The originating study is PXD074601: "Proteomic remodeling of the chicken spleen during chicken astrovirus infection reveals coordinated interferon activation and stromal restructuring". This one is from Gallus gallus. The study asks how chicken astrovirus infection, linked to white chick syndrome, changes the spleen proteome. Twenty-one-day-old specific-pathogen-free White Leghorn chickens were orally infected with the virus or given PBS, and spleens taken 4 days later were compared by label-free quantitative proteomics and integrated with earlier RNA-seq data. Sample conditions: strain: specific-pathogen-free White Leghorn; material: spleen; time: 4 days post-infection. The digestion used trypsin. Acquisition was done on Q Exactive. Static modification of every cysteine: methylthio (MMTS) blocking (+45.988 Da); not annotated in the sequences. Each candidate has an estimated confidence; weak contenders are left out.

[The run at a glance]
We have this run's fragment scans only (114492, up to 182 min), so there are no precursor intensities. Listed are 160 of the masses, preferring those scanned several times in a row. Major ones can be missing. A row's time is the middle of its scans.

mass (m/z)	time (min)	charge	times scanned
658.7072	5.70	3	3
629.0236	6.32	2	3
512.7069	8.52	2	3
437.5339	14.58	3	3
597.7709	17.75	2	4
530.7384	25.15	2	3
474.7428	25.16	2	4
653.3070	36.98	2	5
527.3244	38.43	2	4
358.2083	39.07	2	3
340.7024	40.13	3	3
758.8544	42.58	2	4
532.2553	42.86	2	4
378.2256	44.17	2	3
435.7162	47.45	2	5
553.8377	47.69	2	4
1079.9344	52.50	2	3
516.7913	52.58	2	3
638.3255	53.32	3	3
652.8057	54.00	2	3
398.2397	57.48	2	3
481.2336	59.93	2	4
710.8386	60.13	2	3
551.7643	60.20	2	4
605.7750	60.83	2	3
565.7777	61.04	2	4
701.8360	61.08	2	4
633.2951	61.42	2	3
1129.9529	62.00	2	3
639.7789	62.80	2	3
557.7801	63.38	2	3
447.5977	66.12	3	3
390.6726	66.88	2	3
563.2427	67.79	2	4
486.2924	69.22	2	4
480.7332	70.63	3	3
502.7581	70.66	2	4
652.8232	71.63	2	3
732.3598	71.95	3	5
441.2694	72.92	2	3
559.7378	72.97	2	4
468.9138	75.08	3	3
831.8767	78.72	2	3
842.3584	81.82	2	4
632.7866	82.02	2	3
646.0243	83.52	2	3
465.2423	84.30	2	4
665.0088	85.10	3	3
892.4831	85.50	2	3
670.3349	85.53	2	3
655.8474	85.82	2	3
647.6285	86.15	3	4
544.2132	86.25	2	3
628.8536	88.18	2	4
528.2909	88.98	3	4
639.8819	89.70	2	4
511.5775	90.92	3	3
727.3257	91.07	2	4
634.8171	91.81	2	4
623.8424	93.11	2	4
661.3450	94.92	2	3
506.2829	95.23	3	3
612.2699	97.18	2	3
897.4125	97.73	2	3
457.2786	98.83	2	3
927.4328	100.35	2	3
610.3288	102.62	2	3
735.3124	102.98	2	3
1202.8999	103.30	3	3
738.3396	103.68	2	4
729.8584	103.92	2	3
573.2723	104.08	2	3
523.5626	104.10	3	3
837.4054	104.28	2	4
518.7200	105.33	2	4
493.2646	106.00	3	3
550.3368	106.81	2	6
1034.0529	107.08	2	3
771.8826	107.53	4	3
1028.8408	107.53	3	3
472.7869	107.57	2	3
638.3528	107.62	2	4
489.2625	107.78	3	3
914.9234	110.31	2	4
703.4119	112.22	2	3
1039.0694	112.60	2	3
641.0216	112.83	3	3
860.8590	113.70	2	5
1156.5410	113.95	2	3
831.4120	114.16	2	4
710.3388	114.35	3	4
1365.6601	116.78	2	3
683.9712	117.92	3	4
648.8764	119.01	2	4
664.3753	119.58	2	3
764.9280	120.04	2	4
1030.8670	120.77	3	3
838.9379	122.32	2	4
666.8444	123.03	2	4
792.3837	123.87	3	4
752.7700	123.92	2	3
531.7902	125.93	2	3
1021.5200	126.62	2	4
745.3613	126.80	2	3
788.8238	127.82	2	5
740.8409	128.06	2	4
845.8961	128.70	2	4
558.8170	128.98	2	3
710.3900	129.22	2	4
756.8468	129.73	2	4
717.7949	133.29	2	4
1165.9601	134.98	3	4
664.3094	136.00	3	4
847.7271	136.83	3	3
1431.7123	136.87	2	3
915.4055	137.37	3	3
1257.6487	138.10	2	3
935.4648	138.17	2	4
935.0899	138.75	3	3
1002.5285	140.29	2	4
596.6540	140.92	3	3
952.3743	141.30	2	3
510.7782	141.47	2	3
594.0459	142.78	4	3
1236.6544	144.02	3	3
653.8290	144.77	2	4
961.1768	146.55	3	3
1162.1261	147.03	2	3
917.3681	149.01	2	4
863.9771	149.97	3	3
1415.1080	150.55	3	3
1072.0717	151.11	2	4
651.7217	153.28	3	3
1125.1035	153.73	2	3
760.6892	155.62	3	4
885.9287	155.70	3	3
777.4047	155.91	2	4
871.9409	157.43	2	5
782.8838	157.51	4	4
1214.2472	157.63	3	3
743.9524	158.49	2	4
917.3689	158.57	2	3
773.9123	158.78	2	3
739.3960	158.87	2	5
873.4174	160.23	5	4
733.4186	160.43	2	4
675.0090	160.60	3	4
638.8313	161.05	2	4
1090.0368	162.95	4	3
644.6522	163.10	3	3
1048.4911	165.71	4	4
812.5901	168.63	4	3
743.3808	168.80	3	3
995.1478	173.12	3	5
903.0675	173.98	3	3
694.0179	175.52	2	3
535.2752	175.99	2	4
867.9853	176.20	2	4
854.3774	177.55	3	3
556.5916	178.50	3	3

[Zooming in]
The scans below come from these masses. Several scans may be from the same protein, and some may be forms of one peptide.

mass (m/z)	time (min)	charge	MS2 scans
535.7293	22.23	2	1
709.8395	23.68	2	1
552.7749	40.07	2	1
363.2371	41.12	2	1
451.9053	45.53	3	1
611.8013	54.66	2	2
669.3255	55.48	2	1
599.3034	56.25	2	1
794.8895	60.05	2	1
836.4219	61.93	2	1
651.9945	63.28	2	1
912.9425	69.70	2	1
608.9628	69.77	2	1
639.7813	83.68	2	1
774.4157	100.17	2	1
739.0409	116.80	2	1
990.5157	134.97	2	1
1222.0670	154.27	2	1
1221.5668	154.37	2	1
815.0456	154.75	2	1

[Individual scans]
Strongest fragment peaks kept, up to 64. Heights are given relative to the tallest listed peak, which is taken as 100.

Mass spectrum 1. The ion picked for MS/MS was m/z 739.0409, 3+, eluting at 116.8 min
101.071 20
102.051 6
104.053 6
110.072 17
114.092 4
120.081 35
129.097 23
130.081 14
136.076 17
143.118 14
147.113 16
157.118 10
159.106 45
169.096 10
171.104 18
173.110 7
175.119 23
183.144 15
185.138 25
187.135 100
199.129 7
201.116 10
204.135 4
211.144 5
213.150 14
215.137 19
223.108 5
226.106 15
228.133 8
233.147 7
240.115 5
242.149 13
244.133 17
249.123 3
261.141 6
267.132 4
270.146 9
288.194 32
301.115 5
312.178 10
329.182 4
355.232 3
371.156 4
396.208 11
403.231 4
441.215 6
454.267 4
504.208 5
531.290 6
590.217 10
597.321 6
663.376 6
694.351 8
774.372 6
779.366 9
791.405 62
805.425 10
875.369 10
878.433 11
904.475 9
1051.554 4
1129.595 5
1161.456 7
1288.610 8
Proposed peptide: TINETFVDKDFIPYQDIR via the M+1 peak
Chance of being right: 99%
Protein: Peptidyl-prolyl cis-trans isomerase (PPIL4, A0A8V0XUB5)
Fragment assignments: 101.071 -> immonium Q, 120.081 -> immonium F, 136.076 -> immonium Y, 175.119 -> y(1), 215.137 -> b(2), 329.182 -> b(3), 396.208 -> y(6)++, 403.231 -> y(3), 504.208 -> internal PYQD, 531.290 -> y(4), 694.351 -> y(5), 774.372 -> y(6)-NH3, 791.405 -> y(6), 1051.554 -> y(8)

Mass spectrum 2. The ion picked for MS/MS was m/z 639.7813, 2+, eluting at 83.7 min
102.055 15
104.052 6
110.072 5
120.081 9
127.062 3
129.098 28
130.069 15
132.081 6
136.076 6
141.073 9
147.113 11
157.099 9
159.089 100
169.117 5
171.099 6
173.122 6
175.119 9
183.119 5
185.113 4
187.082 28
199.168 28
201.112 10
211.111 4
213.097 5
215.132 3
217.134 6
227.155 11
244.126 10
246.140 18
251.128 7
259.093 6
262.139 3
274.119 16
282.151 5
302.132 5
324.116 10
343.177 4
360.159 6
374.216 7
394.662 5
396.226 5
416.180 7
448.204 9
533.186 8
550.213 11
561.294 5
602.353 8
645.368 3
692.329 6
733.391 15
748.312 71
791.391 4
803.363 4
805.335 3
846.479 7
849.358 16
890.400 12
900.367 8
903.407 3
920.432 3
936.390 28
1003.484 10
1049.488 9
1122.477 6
Proposed peptide: GVWSTPTPECR
Chance of being right: 99%
Protein: Complement component 4 binding protein, GPI-anchored (C4BPG, A0A8V1ACZ9)
Fragment assignments: 102.055 -> immonium E, 157.099 -> b(2), 159.089 -> immonium W, 175.119 -> y(1), 324.116 -> y(2), 343.177 -> b(3), 416.180 -> y(7)-H2O++, 533.186 -> y(4)-NH3, 550.213 -> y(4), 748.312 -> y(6), 849.358 -> y(7), 936.390 -> y(8), 1122.477 -> y(9)

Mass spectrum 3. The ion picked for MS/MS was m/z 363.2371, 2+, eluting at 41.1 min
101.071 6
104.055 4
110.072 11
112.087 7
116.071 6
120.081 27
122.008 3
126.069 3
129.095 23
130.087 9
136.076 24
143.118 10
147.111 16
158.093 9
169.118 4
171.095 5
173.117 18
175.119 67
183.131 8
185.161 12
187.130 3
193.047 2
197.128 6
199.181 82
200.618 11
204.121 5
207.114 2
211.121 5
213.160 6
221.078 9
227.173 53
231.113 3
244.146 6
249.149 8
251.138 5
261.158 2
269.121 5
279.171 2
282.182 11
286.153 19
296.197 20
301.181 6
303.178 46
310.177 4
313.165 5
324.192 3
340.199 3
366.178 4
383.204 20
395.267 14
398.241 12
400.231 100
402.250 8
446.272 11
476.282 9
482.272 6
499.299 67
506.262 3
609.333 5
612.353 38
Proposed peptide: no confident match

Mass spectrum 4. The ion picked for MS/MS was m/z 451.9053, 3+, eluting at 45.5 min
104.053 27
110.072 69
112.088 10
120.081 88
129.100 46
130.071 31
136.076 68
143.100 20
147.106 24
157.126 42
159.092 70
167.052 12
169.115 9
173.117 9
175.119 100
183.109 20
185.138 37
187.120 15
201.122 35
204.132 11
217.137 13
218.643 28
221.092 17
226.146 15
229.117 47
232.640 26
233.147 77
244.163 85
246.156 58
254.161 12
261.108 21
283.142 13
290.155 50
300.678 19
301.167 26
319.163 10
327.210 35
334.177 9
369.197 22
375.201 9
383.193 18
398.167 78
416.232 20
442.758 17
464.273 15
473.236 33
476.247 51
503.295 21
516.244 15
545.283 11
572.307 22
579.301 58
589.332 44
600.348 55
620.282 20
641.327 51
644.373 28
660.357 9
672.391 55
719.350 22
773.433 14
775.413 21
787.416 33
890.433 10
Proposed peptide: RVAHDWLTEAR
Chance of being right: 99%
Protein: MICOS complex subunit MIC60 (IMMT, A0A8V0Z4N2)
Fragment assignments: 110.072 -> immonium H, 112.088 -> immonium R-NH3, 159.092 -> immonium W, 175.119 -> y(1), 232.640 -> b(4)++, 246.156 -> y(2), 290.155 -> b(5)++, 375.201 -> y(3), 383.193 -> b(6)++, 464.273 -> b(4), 476.247 -> y(4), 516.244 -> internal DWLT, 572.307 -> y(5)-NH3, 579.301 -> b(5), 589.332 -> y(5), 775.413 -> y(6), 890.433 -> y(7)

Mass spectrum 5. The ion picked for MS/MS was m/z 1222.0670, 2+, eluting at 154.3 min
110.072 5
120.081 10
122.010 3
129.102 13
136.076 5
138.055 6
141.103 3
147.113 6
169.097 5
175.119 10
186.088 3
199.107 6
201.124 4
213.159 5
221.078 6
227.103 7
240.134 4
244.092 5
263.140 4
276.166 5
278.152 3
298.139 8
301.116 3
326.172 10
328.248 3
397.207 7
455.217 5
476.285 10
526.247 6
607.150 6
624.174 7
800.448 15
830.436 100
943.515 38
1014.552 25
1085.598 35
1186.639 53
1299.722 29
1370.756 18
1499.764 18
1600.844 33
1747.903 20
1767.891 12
Proposed peptide: ASCSDNAFTEALTAALPQESLTR via the M+1 peak
Chance of being right: 99%
Protein: MICOS complex subunit MIC60 (IMMT, A0A8V0Z4N2)
Fragment assignments: 120.081 -> immonium F, 175.119 -> y(1), 186.088 -> internal NA, 201.124 -> internal SL, 276.166 -> y(2), 301.116 -> internal DNA, 476.285 -> y(4), 607.150 -> b(6)-NH3, 624.174 -> b(6), 830.436 -> y(7), 943.515 -> y(8), 1014.552 -> y(9), 1085.598 -> y(10), 1186.639 -> y(11), 1299.722 -> y(12), 1370.756 -> y(13), 1600.844 -> y(15), 1747.903 -> y(16)

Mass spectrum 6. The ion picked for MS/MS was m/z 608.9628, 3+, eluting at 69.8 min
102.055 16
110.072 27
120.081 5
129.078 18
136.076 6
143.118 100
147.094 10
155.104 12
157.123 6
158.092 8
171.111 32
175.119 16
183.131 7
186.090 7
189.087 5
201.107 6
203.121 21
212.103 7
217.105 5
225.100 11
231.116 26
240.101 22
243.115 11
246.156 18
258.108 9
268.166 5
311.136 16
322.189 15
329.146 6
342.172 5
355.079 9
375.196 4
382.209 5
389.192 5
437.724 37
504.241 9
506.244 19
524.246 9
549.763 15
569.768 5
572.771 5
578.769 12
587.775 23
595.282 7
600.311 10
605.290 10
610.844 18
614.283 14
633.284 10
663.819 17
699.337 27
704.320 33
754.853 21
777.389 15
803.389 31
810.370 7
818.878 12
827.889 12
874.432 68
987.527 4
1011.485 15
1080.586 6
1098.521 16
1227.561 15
Proposed peptide: GIEQAVESHAVAEEEAR
Chance of being right: 99%
Protein: MICOS complex subunit MIC60 (IMMT, A0A8V0Z4N2)
Fragment assignments: 102.055 -> immonium E, 110.072 -> immonium H, 143.118 -> a(2), 158.092 -> y(1)-NH3, 171.111 -> b(2), 175.119 -> y(1), 225.100 -> internal SH, 246.156 -> y(2), 258.108 -> internal EQ, 311.136 -> internal EQA-H2O, 329.146 -> internal EQA, 375.196 -> y(3), 504.241 -> y(4), 506.244 -> y(9)++, 549.763 -> y(10)++, 614.283 -> y(11)++, 633.284 -> y(5), 663.819 -> y(12)++, 699.337 -> y(13)++, 704.320 -> y(6), 754.853 -> y(14)-NH3++, 803.389 -> y(7), 818.878 -> y(15)-H2O++, 827.889 -> y(15)++, 874.432 -> y(8), 1011.485 -> y(9), 1098.521 -> y(10), 1227.561 -> y(11)

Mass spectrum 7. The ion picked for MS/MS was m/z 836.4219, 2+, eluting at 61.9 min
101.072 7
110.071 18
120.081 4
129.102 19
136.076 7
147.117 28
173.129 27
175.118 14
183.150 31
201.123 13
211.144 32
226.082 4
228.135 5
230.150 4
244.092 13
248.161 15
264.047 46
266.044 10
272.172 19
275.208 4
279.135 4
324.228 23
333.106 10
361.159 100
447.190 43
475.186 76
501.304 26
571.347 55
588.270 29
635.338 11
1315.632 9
Proposed peptide: unassigned

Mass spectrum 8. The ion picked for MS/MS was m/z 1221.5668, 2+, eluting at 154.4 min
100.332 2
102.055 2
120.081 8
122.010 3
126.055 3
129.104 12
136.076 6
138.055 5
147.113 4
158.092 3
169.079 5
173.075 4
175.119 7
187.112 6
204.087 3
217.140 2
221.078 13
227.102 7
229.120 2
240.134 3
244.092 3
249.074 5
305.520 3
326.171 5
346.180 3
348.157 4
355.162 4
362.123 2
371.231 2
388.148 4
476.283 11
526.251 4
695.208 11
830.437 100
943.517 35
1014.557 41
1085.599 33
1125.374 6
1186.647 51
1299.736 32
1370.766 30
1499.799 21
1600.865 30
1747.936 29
Proposed peptide: ASCSDNAFTEALTAALPQESLTR
Chance of being right: 99%
Protein: MICOS complex subunit MIC60 (IMMT, A0A8V0Z4N2)
Fragment assignments: 102.055 -> immonium E, 120.081 -> immonium F, 158.092 -> y(1)-NH3, 175.119 -> y(1), 355.162 -> internal PQE, 388.148 -> internal SDNA, 476.283 -> y(4), 695.208 -> b(7), 830.437 -> y(7), 943.517 -> y(8), 1014.557 -> y(9), 1085.599 -> y(10), 1186.647 -> y(11), 1299.736 -> y(12), 1370.766 -> y(13), 1499.799 -> y(14), 1600.865 -> y(15), 1747.936 -> y(16)

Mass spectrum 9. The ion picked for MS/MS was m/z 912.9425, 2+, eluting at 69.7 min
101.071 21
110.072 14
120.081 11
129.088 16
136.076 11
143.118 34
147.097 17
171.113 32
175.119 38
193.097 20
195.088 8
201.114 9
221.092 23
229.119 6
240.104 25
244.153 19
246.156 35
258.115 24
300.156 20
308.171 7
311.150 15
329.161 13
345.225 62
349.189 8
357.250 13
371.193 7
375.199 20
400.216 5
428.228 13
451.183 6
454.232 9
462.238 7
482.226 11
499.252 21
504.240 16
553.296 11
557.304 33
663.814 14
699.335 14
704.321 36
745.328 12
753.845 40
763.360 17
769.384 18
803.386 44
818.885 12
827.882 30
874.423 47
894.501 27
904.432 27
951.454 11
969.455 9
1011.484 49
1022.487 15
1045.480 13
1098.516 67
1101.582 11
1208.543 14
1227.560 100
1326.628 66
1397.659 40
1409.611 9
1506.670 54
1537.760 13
Same neutral mass as scan 6, in a different charge state and at about the same time. Shared peaks include scan 6's y(7), y(8), y(9), y(10), y(11), y(12)++, y(13)++ and y(15)++.
Proposed peptide: GIEQAVESHAVAEEEAR
Chance of being right: 99%
Protein: MICOS complex subunit MIC60 (IMMT, A0A8V0Z4N2)
Fragment assignments: 101.071 -> immonium Q, 110.072 -> immonium H, 143.118 -> a(2), 171.113 -> b(2), 175.119 -> y(1), 229.119 -> internal VE, 246.156 -> y(2), 300.156 -> b(3), 308.171 -> internal HAV, 371.193 -> internal IEQ, 375.199 -> y(3), 482.226 -> b(5)-NH3, 499.252 -> b(5), 504.240 -> y(4), 663.814 -> y(12)++, 699.335 -> y(13)++, 704.321 -> y(6), 763.360 -> y(14)++, 803.386 -> y(7), 818.885 -> y(15)-H2O++, 827.882 -> y(15)++, 874.423 -> y(8), 904.432 -> p-NH3++, 951.454 -> b(9), 1011.484 -> y(9), 1022.487 -> b(10), 1098.516 -> y(10), 1227.560 -> y(11), 1326.628 -> y(12), 1397.659 -> y(13)

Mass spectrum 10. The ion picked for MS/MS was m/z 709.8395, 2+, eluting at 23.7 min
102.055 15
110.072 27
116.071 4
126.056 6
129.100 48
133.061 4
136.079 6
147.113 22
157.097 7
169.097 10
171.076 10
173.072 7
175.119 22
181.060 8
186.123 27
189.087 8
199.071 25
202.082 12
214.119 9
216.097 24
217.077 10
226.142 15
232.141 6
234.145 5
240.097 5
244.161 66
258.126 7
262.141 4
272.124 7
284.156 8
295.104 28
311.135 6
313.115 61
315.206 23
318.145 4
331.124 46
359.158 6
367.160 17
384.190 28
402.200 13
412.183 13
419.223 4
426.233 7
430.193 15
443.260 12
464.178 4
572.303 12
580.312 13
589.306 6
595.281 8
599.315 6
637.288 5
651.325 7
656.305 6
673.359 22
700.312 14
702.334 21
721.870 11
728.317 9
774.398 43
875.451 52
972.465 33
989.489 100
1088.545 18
Proposed peptide: ESNVNTTTEQAPK
Chance of being right: 99%
Protein: La-related protein 7 (LARP7, A0A8V0XBH7)
Fragment assignments: 102.055 -> a(1), 147.113 -> y(1), 169.097 -> internal AP, 186.123 -> internal NV-CO, 189.087 -> a(2), 199.071 -> b(2)-H2O, 202.082 -> internal SN, 214.119 -> internal NV, 216.097 -> internal NT, 313.115 -> b(3)-H2O, 315.206 -> y(3), 331.124 -> b(3), 359.158 -> internal TEQ, 402.200 -> a(4), 412.183 -> b(4)-H2O, 426.233 -> y(4)-NH3, 430.193 -> b(4), 443.260 -> y(4), 572.303 -> y(5), 728.317 -> b(7)-H2O, 774.398 -> y(7), 875.451 -> y(8), 972.465 -> y(9)-NH3, 989.489 -> y(9)

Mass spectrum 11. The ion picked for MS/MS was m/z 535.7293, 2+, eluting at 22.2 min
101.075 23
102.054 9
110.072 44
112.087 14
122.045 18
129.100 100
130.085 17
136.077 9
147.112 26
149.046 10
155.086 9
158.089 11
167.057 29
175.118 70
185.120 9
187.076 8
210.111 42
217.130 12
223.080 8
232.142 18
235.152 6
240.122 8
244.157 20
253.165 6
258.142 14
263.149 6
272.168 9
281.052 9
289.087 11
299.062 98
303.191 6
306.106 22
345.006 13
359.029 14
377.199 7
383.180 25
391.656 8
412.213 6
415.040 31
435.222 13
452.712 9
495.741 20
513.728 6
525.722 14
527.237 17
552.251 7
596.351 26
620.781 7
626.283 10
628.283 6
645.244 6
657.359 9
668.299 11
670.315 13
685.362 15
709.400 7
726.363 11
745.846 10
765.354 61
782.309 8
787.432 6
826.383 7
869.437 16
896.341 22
Proposed peptide: CRPGYTGDR
Chance of being right: 90%
Protein: Complement component 4 binding protein, GPI-anchored (C4BPG, A0A8V1ACZ9)
Fragment assignments: 112.087 -> immonium R-NH3, 136.077 -> immonium Y, 175.118 -> y(1), 306.106 -> b(2), 383.180 -> y(7)++, 452.712 -> y(8)-NH3++, 668.299 -> y(6), 765.354 -> y(7), 896.341 -> b(8)

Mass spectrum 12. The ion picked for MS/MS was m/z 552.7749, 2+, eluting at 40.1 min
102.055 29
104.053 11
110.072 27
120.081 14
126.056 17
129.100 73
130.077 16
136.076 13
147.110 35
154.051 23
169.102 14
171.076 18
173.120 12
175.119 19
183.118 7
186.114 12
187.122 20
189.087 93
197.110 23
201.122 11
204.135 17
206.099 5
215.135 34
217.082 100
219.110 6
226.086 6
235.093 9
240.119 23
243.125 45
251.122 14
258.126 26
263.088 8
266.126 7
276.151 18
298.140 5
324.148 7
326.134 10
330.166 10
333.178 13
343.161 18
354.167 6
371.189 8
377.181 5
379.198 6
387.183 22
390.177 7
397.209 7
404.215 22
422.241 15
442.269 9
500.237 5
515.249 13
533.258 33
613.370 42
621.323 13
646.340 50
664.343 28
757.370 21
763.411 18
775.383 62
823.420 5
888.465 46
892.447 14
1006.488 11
Proposed peptide: SEIEIEQEK
Chance of being right: 99%
Protein: MICOS complex subunit MIC60 (IMMT, A0A8V0Z4N2)
Fragment assignments: 102.055 -> immonium E, 147.110 -> y(1), 189.087 -> a(2), 217.082 -> b(2), 258.126 -> y(4)-H2O++, 276.151 -> y(2), 330.166 -> b(3), 371.189 -> internal IEQ, 387.183 -> y(3)-NH3, 404.215 -> y(3), 500.237 -> internal EIEQ, 515.249 -> y(4)-H2O, 533.258 -> y(4), 646.340 -> y(5), 757.370 -> y(6)-H2O, 775.383 -> y(6), 888.465 -> y(7)
Probably mixed in: VNEVNQFAGK, charge 2, m/z 553.29; its peaks: 204.135 -> y(2), 343.161 -> b(3), 422.241 -> y(4), 664.343 -> y(6), 763.411 -> y(7), 892.447 -> y(8), 1006.488 -> y(9)

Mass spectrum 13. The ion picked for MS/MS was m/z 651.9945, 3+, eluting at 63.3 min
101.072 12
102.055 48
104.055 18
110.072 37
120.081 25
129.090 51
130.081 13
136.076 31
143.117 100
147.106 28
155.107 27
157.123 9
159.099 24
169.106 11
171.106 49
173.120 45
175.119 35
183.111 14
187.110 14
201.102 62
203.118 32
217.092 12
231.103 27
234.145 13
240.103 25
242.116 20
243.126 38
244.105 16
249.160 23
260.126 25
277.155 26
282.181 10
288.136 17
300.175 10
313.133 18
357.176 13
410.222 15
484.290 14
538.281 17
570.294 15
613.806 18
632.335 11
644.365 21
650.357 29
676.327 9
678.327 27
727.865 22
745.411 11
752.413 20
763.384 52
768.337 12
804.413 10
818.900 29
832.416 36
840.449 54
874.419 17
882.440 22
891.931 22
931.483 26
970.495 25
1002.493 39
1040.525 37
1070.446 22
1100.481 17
Proposed peptide: GIEQAVESHAVAEEEARK via the M+1 peak
Chance of being right: 99%
Protein: MICOS complex subunit MIC60 (IMMT, A0A8V0Z4N2)
Fragment assignments: 101.072 -> immonium Q, 102.055 -> immonium E, 110.072 -> immonium H, 143.117 -> a(2), 570.294 -> y(10)++, 613.806 -> y(11)++, 632.335 -> y(5), 678.327 -> y(12)++, 727.865 -> y(13)++, 763.384 -> y(14)++, 818.900 -> y(15)-NH3++, 832.416 -> y(7), 891.931 -> y(16)++, 931.483 -> y(8)

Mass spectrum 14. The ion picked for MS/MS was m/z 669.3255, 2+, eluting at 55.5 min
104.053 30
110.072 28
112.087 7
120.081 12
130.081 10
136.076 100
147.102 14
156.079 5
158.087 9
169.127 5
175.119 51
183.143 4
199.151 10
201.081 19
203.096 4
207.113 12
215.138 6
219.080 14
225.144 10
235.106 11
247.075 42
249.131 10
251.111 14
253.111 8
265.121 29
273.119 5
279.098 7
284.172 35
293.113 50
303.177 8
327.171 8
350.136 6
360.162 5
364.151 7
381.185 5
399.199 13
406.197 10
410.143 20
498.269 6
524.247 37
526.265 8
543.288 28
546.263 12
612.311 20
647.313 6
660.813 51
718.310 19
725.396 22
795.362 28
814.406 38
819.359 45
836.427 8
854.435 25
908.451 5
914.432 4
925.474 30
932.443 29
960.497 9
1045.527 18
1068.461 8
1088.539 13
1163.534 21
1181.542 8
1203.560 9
Proposed peptide: YEILTGDNEQR
Chance of being right: 90%
Protein: La-related protein 7 (LARP7, A0A8V0XBH7)
Fragment assignments: 112.087 -> immonium R-NH3, 136.076 -> immonium Y, 175.119 -> y(1), 265.121 -> a(2), 293.113 -> b(2), 303.177 -> y(2), 406.197 -> b(3), 546.263 -> y(4), 660.813 -> p-NH3++, 718.310 -> y(6), 819.359 -> y(7), 914.432 -> y(8)-H2O, 932.443 -> y(8), 1045.527 -> y(9)
Probably mixed in: RLGTDGVDFSDR, charge 2, m/z 669.33; its peaks: 524.247 -> y(4), 543.288 -> b(5), 795.362 -> y(7), 814.406 -> b(8), 1068.461 -> y(10), 1163.534 -> b(11), 1181.542 -> y(11)

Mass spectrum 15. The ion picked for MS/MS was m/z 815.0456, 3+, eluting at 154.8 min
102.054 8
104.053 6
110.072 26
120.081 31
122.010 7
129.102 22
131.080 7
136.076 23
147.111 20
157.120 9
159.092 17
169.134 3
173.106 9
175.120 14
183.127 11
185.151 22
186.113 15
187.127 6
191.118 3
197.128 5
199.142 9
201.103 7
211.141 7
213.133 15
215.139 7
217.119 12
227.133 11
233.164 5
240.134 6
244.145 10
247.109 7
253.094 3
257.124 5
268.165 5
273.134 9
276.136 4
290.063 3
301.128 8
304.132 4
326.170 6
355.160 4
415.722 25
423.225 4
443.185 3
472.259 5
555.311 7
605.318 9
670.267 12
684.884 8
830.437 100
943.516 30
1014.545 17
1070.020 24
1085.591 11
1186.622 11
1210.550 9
Proposed peptide: ASCSDNAFTEALTAALPQESLTR via the M+1 peak
Chance of being right: 70%
Runners-up: ASCSDN(deam)AFTEALTAALPQESLTR (20%)
Protein: MICOS complex subunit MIC60 (IMMT, A0A8V0Z4N2)
Fragment assignments for the first candidate: 102.054 -> immonium E, 120.081 -> immonium F, 131.080 -> a(2), 175.120 -> y(1), 290.063 -> b(3)-H2O, 355.160 -> internal PQE, 415.722 -> y(7)++, 472.259 -> y(8)++, 605.318 -> y(5), 830.437 -> y(7), 943.516 -> y(8), 1014.545 -> y(9), 1085.591 -> y(10), 1186.622 -> y(11)

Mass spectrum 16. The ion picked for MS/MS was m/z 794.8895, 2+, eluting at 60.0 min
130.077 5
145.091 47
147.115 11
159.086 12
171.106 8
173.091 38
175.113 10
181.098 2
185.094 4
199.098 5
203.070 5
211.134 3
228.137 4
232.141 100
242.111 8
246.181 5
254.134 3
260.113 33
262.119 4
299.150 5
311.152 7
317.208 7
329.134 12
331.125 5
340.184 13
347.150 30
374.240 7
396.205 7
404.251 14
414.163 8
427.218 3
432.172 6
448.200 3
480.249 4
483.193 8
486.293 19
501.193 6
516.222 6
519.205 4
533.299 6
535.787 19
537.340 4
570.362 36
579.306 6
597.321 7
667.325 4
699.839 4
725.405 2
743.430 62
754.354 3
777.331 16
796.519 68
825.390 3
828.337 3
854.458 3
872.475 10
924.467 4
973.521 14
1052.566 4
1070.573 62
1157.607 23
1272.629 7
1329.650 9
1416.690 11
Proposed peptide: TASGDSPTEPLESAVK
Chance of being right: 99%
Protein: MICOS complex subunit MIC60 (IMMT, A0A8V0Z4N2)
Fragment assignments: 147.115 -> y(1), 173.091 -> b(2), 242.111 -> b(3)-H2O, 246.181 -> y(2), 331.125 -> internal ASGD, 404.251 -> y(4), 414.163 -> b(5)-H2O, 427.218 -> internal PLES, 432.172 -> b(5), 501.193 -> b(6)-H2O, 519.205 -> b(6), 533.299 -> y(5), 535.787 -> y(10)++, 579.306 -> y(11)++, 597.321 -> internal PLESAV, 699.839 -> y(14)-H2O++, 743.430 -> y(7), 828.337 -> b(9)-H2O, 854.458 -> y(8)-H2O, 872.475 -> y(8), 973.521 -> y(9), 1052.566 -> y(10)-H2O, 1070.573 -> y(10), 1157.607 -> y(11), 1272.629 -> y(12), 1329.650 -> y(13), 1416.690 -> y(14)

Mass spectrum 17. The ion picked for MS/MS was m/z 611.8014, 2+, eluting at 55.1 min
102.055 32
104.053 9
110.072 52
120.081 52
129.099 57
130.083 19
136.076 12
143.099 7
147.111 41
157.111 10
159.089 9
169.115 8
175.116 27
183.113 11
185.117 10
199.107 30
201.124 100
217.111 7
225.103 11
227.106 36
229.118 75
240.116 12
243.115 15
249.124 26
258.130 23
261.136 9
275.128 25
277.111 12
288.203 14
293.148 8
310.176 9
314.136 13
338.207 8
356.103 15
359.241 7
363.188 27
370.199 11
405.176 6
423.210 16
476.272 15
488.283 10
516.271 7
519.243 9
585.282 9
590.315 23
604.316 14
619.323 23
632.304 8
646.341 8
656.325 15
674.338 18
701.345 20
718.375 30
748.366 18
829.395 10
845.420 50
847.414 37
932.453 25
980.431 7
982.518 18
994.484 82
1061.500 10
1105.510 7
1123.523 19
Proposed peptide: VEFEQNLSEK
Chance of being right: 99%
Protein: MICOS complex subunit MIC60 (IMMT, A0A8V0Z4N2)
Fragment assignments: 102.055 -> immonium E, 120.081 -> immonium F, 147.111 -> y(1), 201.124 -> a(2), 229.118 -> b(2), 363.188 -> y(3), 405.176 -> internal FEQ, 476.272 -> y(4), 590.315 -> y(5), 701.345 -> y(6)-NH3, 718.375 -> y(6), 847.414 -> y(7), 994.484 -> y(8), 1105.510 -> y(9)-H2O, 1123.523 -> y(9)
Probably mixed in: HHLGASAPESPEMEALR, charge 3, m/z 611.30; its peaks: 275.128 -> b(2), 288.203 -> y(2), 359.241 -> y(3), 488.283 -> y(4), 516.271 -> b(5), 619.323 -> y(5), 674.338 -> b(7), 748.366 -> y(6), 845.420 -> y(7), 932.453 -> y(8), 1061.500 -> y(9)

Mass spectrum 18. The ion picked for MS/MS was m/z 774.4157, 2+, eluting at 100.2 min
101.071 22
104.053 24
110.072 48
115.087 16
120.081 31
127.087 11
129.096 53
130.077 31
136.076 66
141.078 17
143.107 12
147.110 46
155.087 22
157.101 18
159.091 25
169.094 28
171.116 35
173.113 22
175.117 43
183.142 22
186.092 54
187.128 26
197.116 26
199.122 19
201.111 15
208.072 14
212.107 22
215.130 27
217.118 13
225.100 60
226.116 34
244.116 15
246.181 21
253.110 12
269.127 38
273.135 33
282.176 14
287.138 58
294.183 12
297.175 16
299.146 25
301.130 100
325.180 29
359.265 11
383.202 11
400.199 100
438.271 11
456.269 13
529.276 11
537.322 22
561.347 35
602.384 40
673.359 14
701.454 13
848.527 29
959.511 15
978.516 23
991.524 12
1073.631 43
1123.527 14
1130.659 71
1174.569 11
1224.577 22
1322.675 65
Proposed peptide: ANTMGPQFVSGVIVK
Chance of being right: 99%
Protein: La-related protein 7 (LARP7, A0A8V0XBH7)
Fragment assignments: 101.071 -> immonium Q, 104.053 -> immonium M, 120.081 -> immonium F, 147.110 -> y(1), 246.181 -> y(2), 269.127 -> b(3)-H2O, 287.138 -> b(3), 359.265 -> y(3), 537.322 -> y(10)++, 602.384 -> y(6), 673.359 -> y(13)-NH3++, 701.454 -> y(7), 848.527 -> y(8), 1073.631 -> y(10), 1130.659 -> y(11)

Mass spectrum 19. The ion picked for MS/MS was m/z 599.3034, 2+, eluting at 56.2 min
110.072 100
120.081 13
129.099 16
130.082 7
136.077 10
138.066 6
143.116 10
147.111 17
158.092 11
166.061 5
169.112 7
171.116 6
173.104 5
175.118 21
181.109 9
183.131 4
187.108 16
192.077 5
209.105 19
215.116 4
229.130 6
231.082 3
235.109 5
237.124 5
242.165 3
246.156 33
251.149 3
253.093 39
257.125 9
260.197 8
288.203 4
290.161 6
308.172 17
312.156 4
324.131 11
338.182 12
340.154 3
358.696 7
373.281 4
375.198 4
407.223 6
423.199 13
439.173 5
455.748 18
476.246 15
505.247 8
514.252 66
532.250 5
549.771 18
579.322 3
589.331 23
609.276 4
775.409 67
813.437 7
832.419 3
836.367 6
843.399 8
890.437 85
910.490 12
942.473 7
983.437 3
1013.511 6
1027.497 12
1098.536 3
Against scan 4, this peptide measures about 156.10 Da lighter. Shared peaks include scan 4's y(1), y(2), y(3), y(4), y(5), y(6) and y(7). Moved by the same mass: scan 4's b(4) to 308.172 (b(3) here), b(5) to 423.199 (b(4) here).
Proposed peptide: VAHDWLTEAR
Chance of being right: 99%
Protein: MICOS complex subunit MIC60 (IMMT, A0A8V0Z4N2)
Fragment assignments: 110.072 -> immonium H, 143.116 -> a(2), 158.092 -> y(1)-NH3, 175.118 -> y(1), 181.109 -> internal AH-CO, 209.105 -> internal AH, 229.130 -> y(2)-NH3, 246.156 -> y(2), 253.093 -> internal HD, 290.161 -> b(3)-H2O, 308.172 -> b(3), 324.131 -> internal AHD, 375.198 -> y(3), 423.199 -> b(4), 439.173 -> internal HDW, 476.246 -> y(4), 505.247 -> y(8)-H2O++, 514.252 -> y(8)++, 549.771 -> y(9)++, 589.331 -> y(5), 609.276 -> b(5), 775.409 -> y(6), 890.437 -> y(7), 1027.497 -> y(8), 1098.536 -> y(9)

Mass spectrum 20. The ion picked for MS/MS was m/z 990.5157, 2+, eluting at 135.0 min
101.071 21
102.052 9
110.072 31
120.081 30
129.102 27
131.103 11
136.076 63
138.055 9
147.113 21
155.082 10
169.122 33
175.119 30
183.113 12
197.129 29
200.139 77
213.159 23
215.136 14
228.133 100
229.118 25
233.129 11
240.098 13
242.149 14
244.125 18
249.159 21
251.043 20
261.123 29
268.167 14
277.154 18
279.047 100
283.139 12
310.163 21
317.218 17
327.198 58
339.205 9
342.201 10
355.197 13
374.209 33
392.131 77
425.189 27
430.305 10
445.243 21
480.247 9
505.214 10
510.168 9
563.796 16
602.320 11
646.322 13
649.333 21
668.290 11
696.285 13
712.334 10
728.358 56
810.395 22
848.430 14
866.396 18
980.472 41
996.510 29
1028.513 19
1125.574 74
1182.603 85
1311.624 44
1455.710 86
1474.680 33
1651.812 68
Proposed peptide: NLVPVPANSYLGFSLDSGK via the M+2 peak
Chance of being right: 45%
Protein: Integrin alpha-6 (ITGA6, P26007), if the peptide is right
Fragment assignments: 120.081 -> immonium F, 129.102 -> y(1)-H2O, 136.076 -> immonium Y, 147.113 -> y(1), 200.139 -> a(2), 228.133 -> b(2), 268.167 -> internal VPA, 283.139 -> internal PAN, 327.198 -> b(3), 646.322 -> internal PANSYL, 728.358 -> y(14)++, 810.395 -> y(8), 1455.710 -> y(14), 1651.812 -> y(16)

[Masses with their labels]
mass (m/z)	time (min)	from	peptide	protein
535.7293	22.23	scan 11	CRPGYTGDR	C4BPG
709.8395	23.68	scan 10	ESNVNTTTEQAPK	LARP7
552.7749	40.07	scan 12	SEIEIEQEK	IMMT
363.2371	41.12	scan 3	unknown	-
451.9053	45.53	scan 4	RVAHDWLTEAR	IMMT
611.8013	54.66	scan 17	VEFEQNLSEK	IMMT
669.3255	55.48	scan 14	YEILTGDNEQR	LARP7
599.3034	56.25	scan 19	VAHDWLTEAR	IMMT
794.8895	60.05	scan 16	TASGDSPTEPLESAVK	IMMT
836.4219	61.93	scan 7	unknown	-
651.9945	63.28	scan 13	GIEQAVESHAVAEEEARK via the M+1 peak	IMMT
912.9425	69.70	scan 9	GIEQAVESHAVAEEEAR	IMMT
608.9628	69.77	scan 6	GIEQAVESHAVAEEEAR	IMMT
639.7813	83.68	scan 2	GVWSTPTPECR	C4BPG
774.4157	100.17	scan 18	ANTMGPQFVSGVIVK	LARP7
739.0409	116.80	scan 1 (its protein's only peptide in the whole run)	TINETFVDKDFIPYQDIR via the M+1 peak	PPIL4 (rests on one peptide)
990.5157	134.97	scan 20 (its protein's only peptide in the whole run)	NLVPVPANSYLGFSLDSGK via the M+2 peak (only a guess)	ITGA6, if the peptide is right (rests on one peptide)
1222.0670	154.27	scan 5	ASCSDNAFTEALTAALPQESLTR via the M+1 peak	IMMT
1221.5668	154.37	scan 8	ASCSDNAFTEALTAALPQESLTR	IMMT
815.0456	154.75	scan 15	ASCSDNAFTEALTAALPQESLTR via the M+1 peak (uncertain)	IMMT

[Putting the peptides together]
- Scans 2 and 11: 2 peptides of Complement component 4 binding protein, GPI-anchored (C4BPG, A0A8V1ACZ9). These scans cover residues 107-115 and 503-513 of its 535 residues.
- Scans 4, 5, 6, 8, 9, 12, 13, 15, 16, 17 and 19: 8 peptides of MICOS complex subunit MIC60 (IMMT, A0A8V0Z4N2). These scans cover residues 445-453, 494-503, 535-552, 569-584, 588-610 and 706-716 of its 742 residues.
- Scans 10, 14 and 18: 3 peptides of La-related protein 7 (LARP7, A0A8V0XBH7). These scans cover residues 301-313, 509-523 and 586-596 of its 650 residues.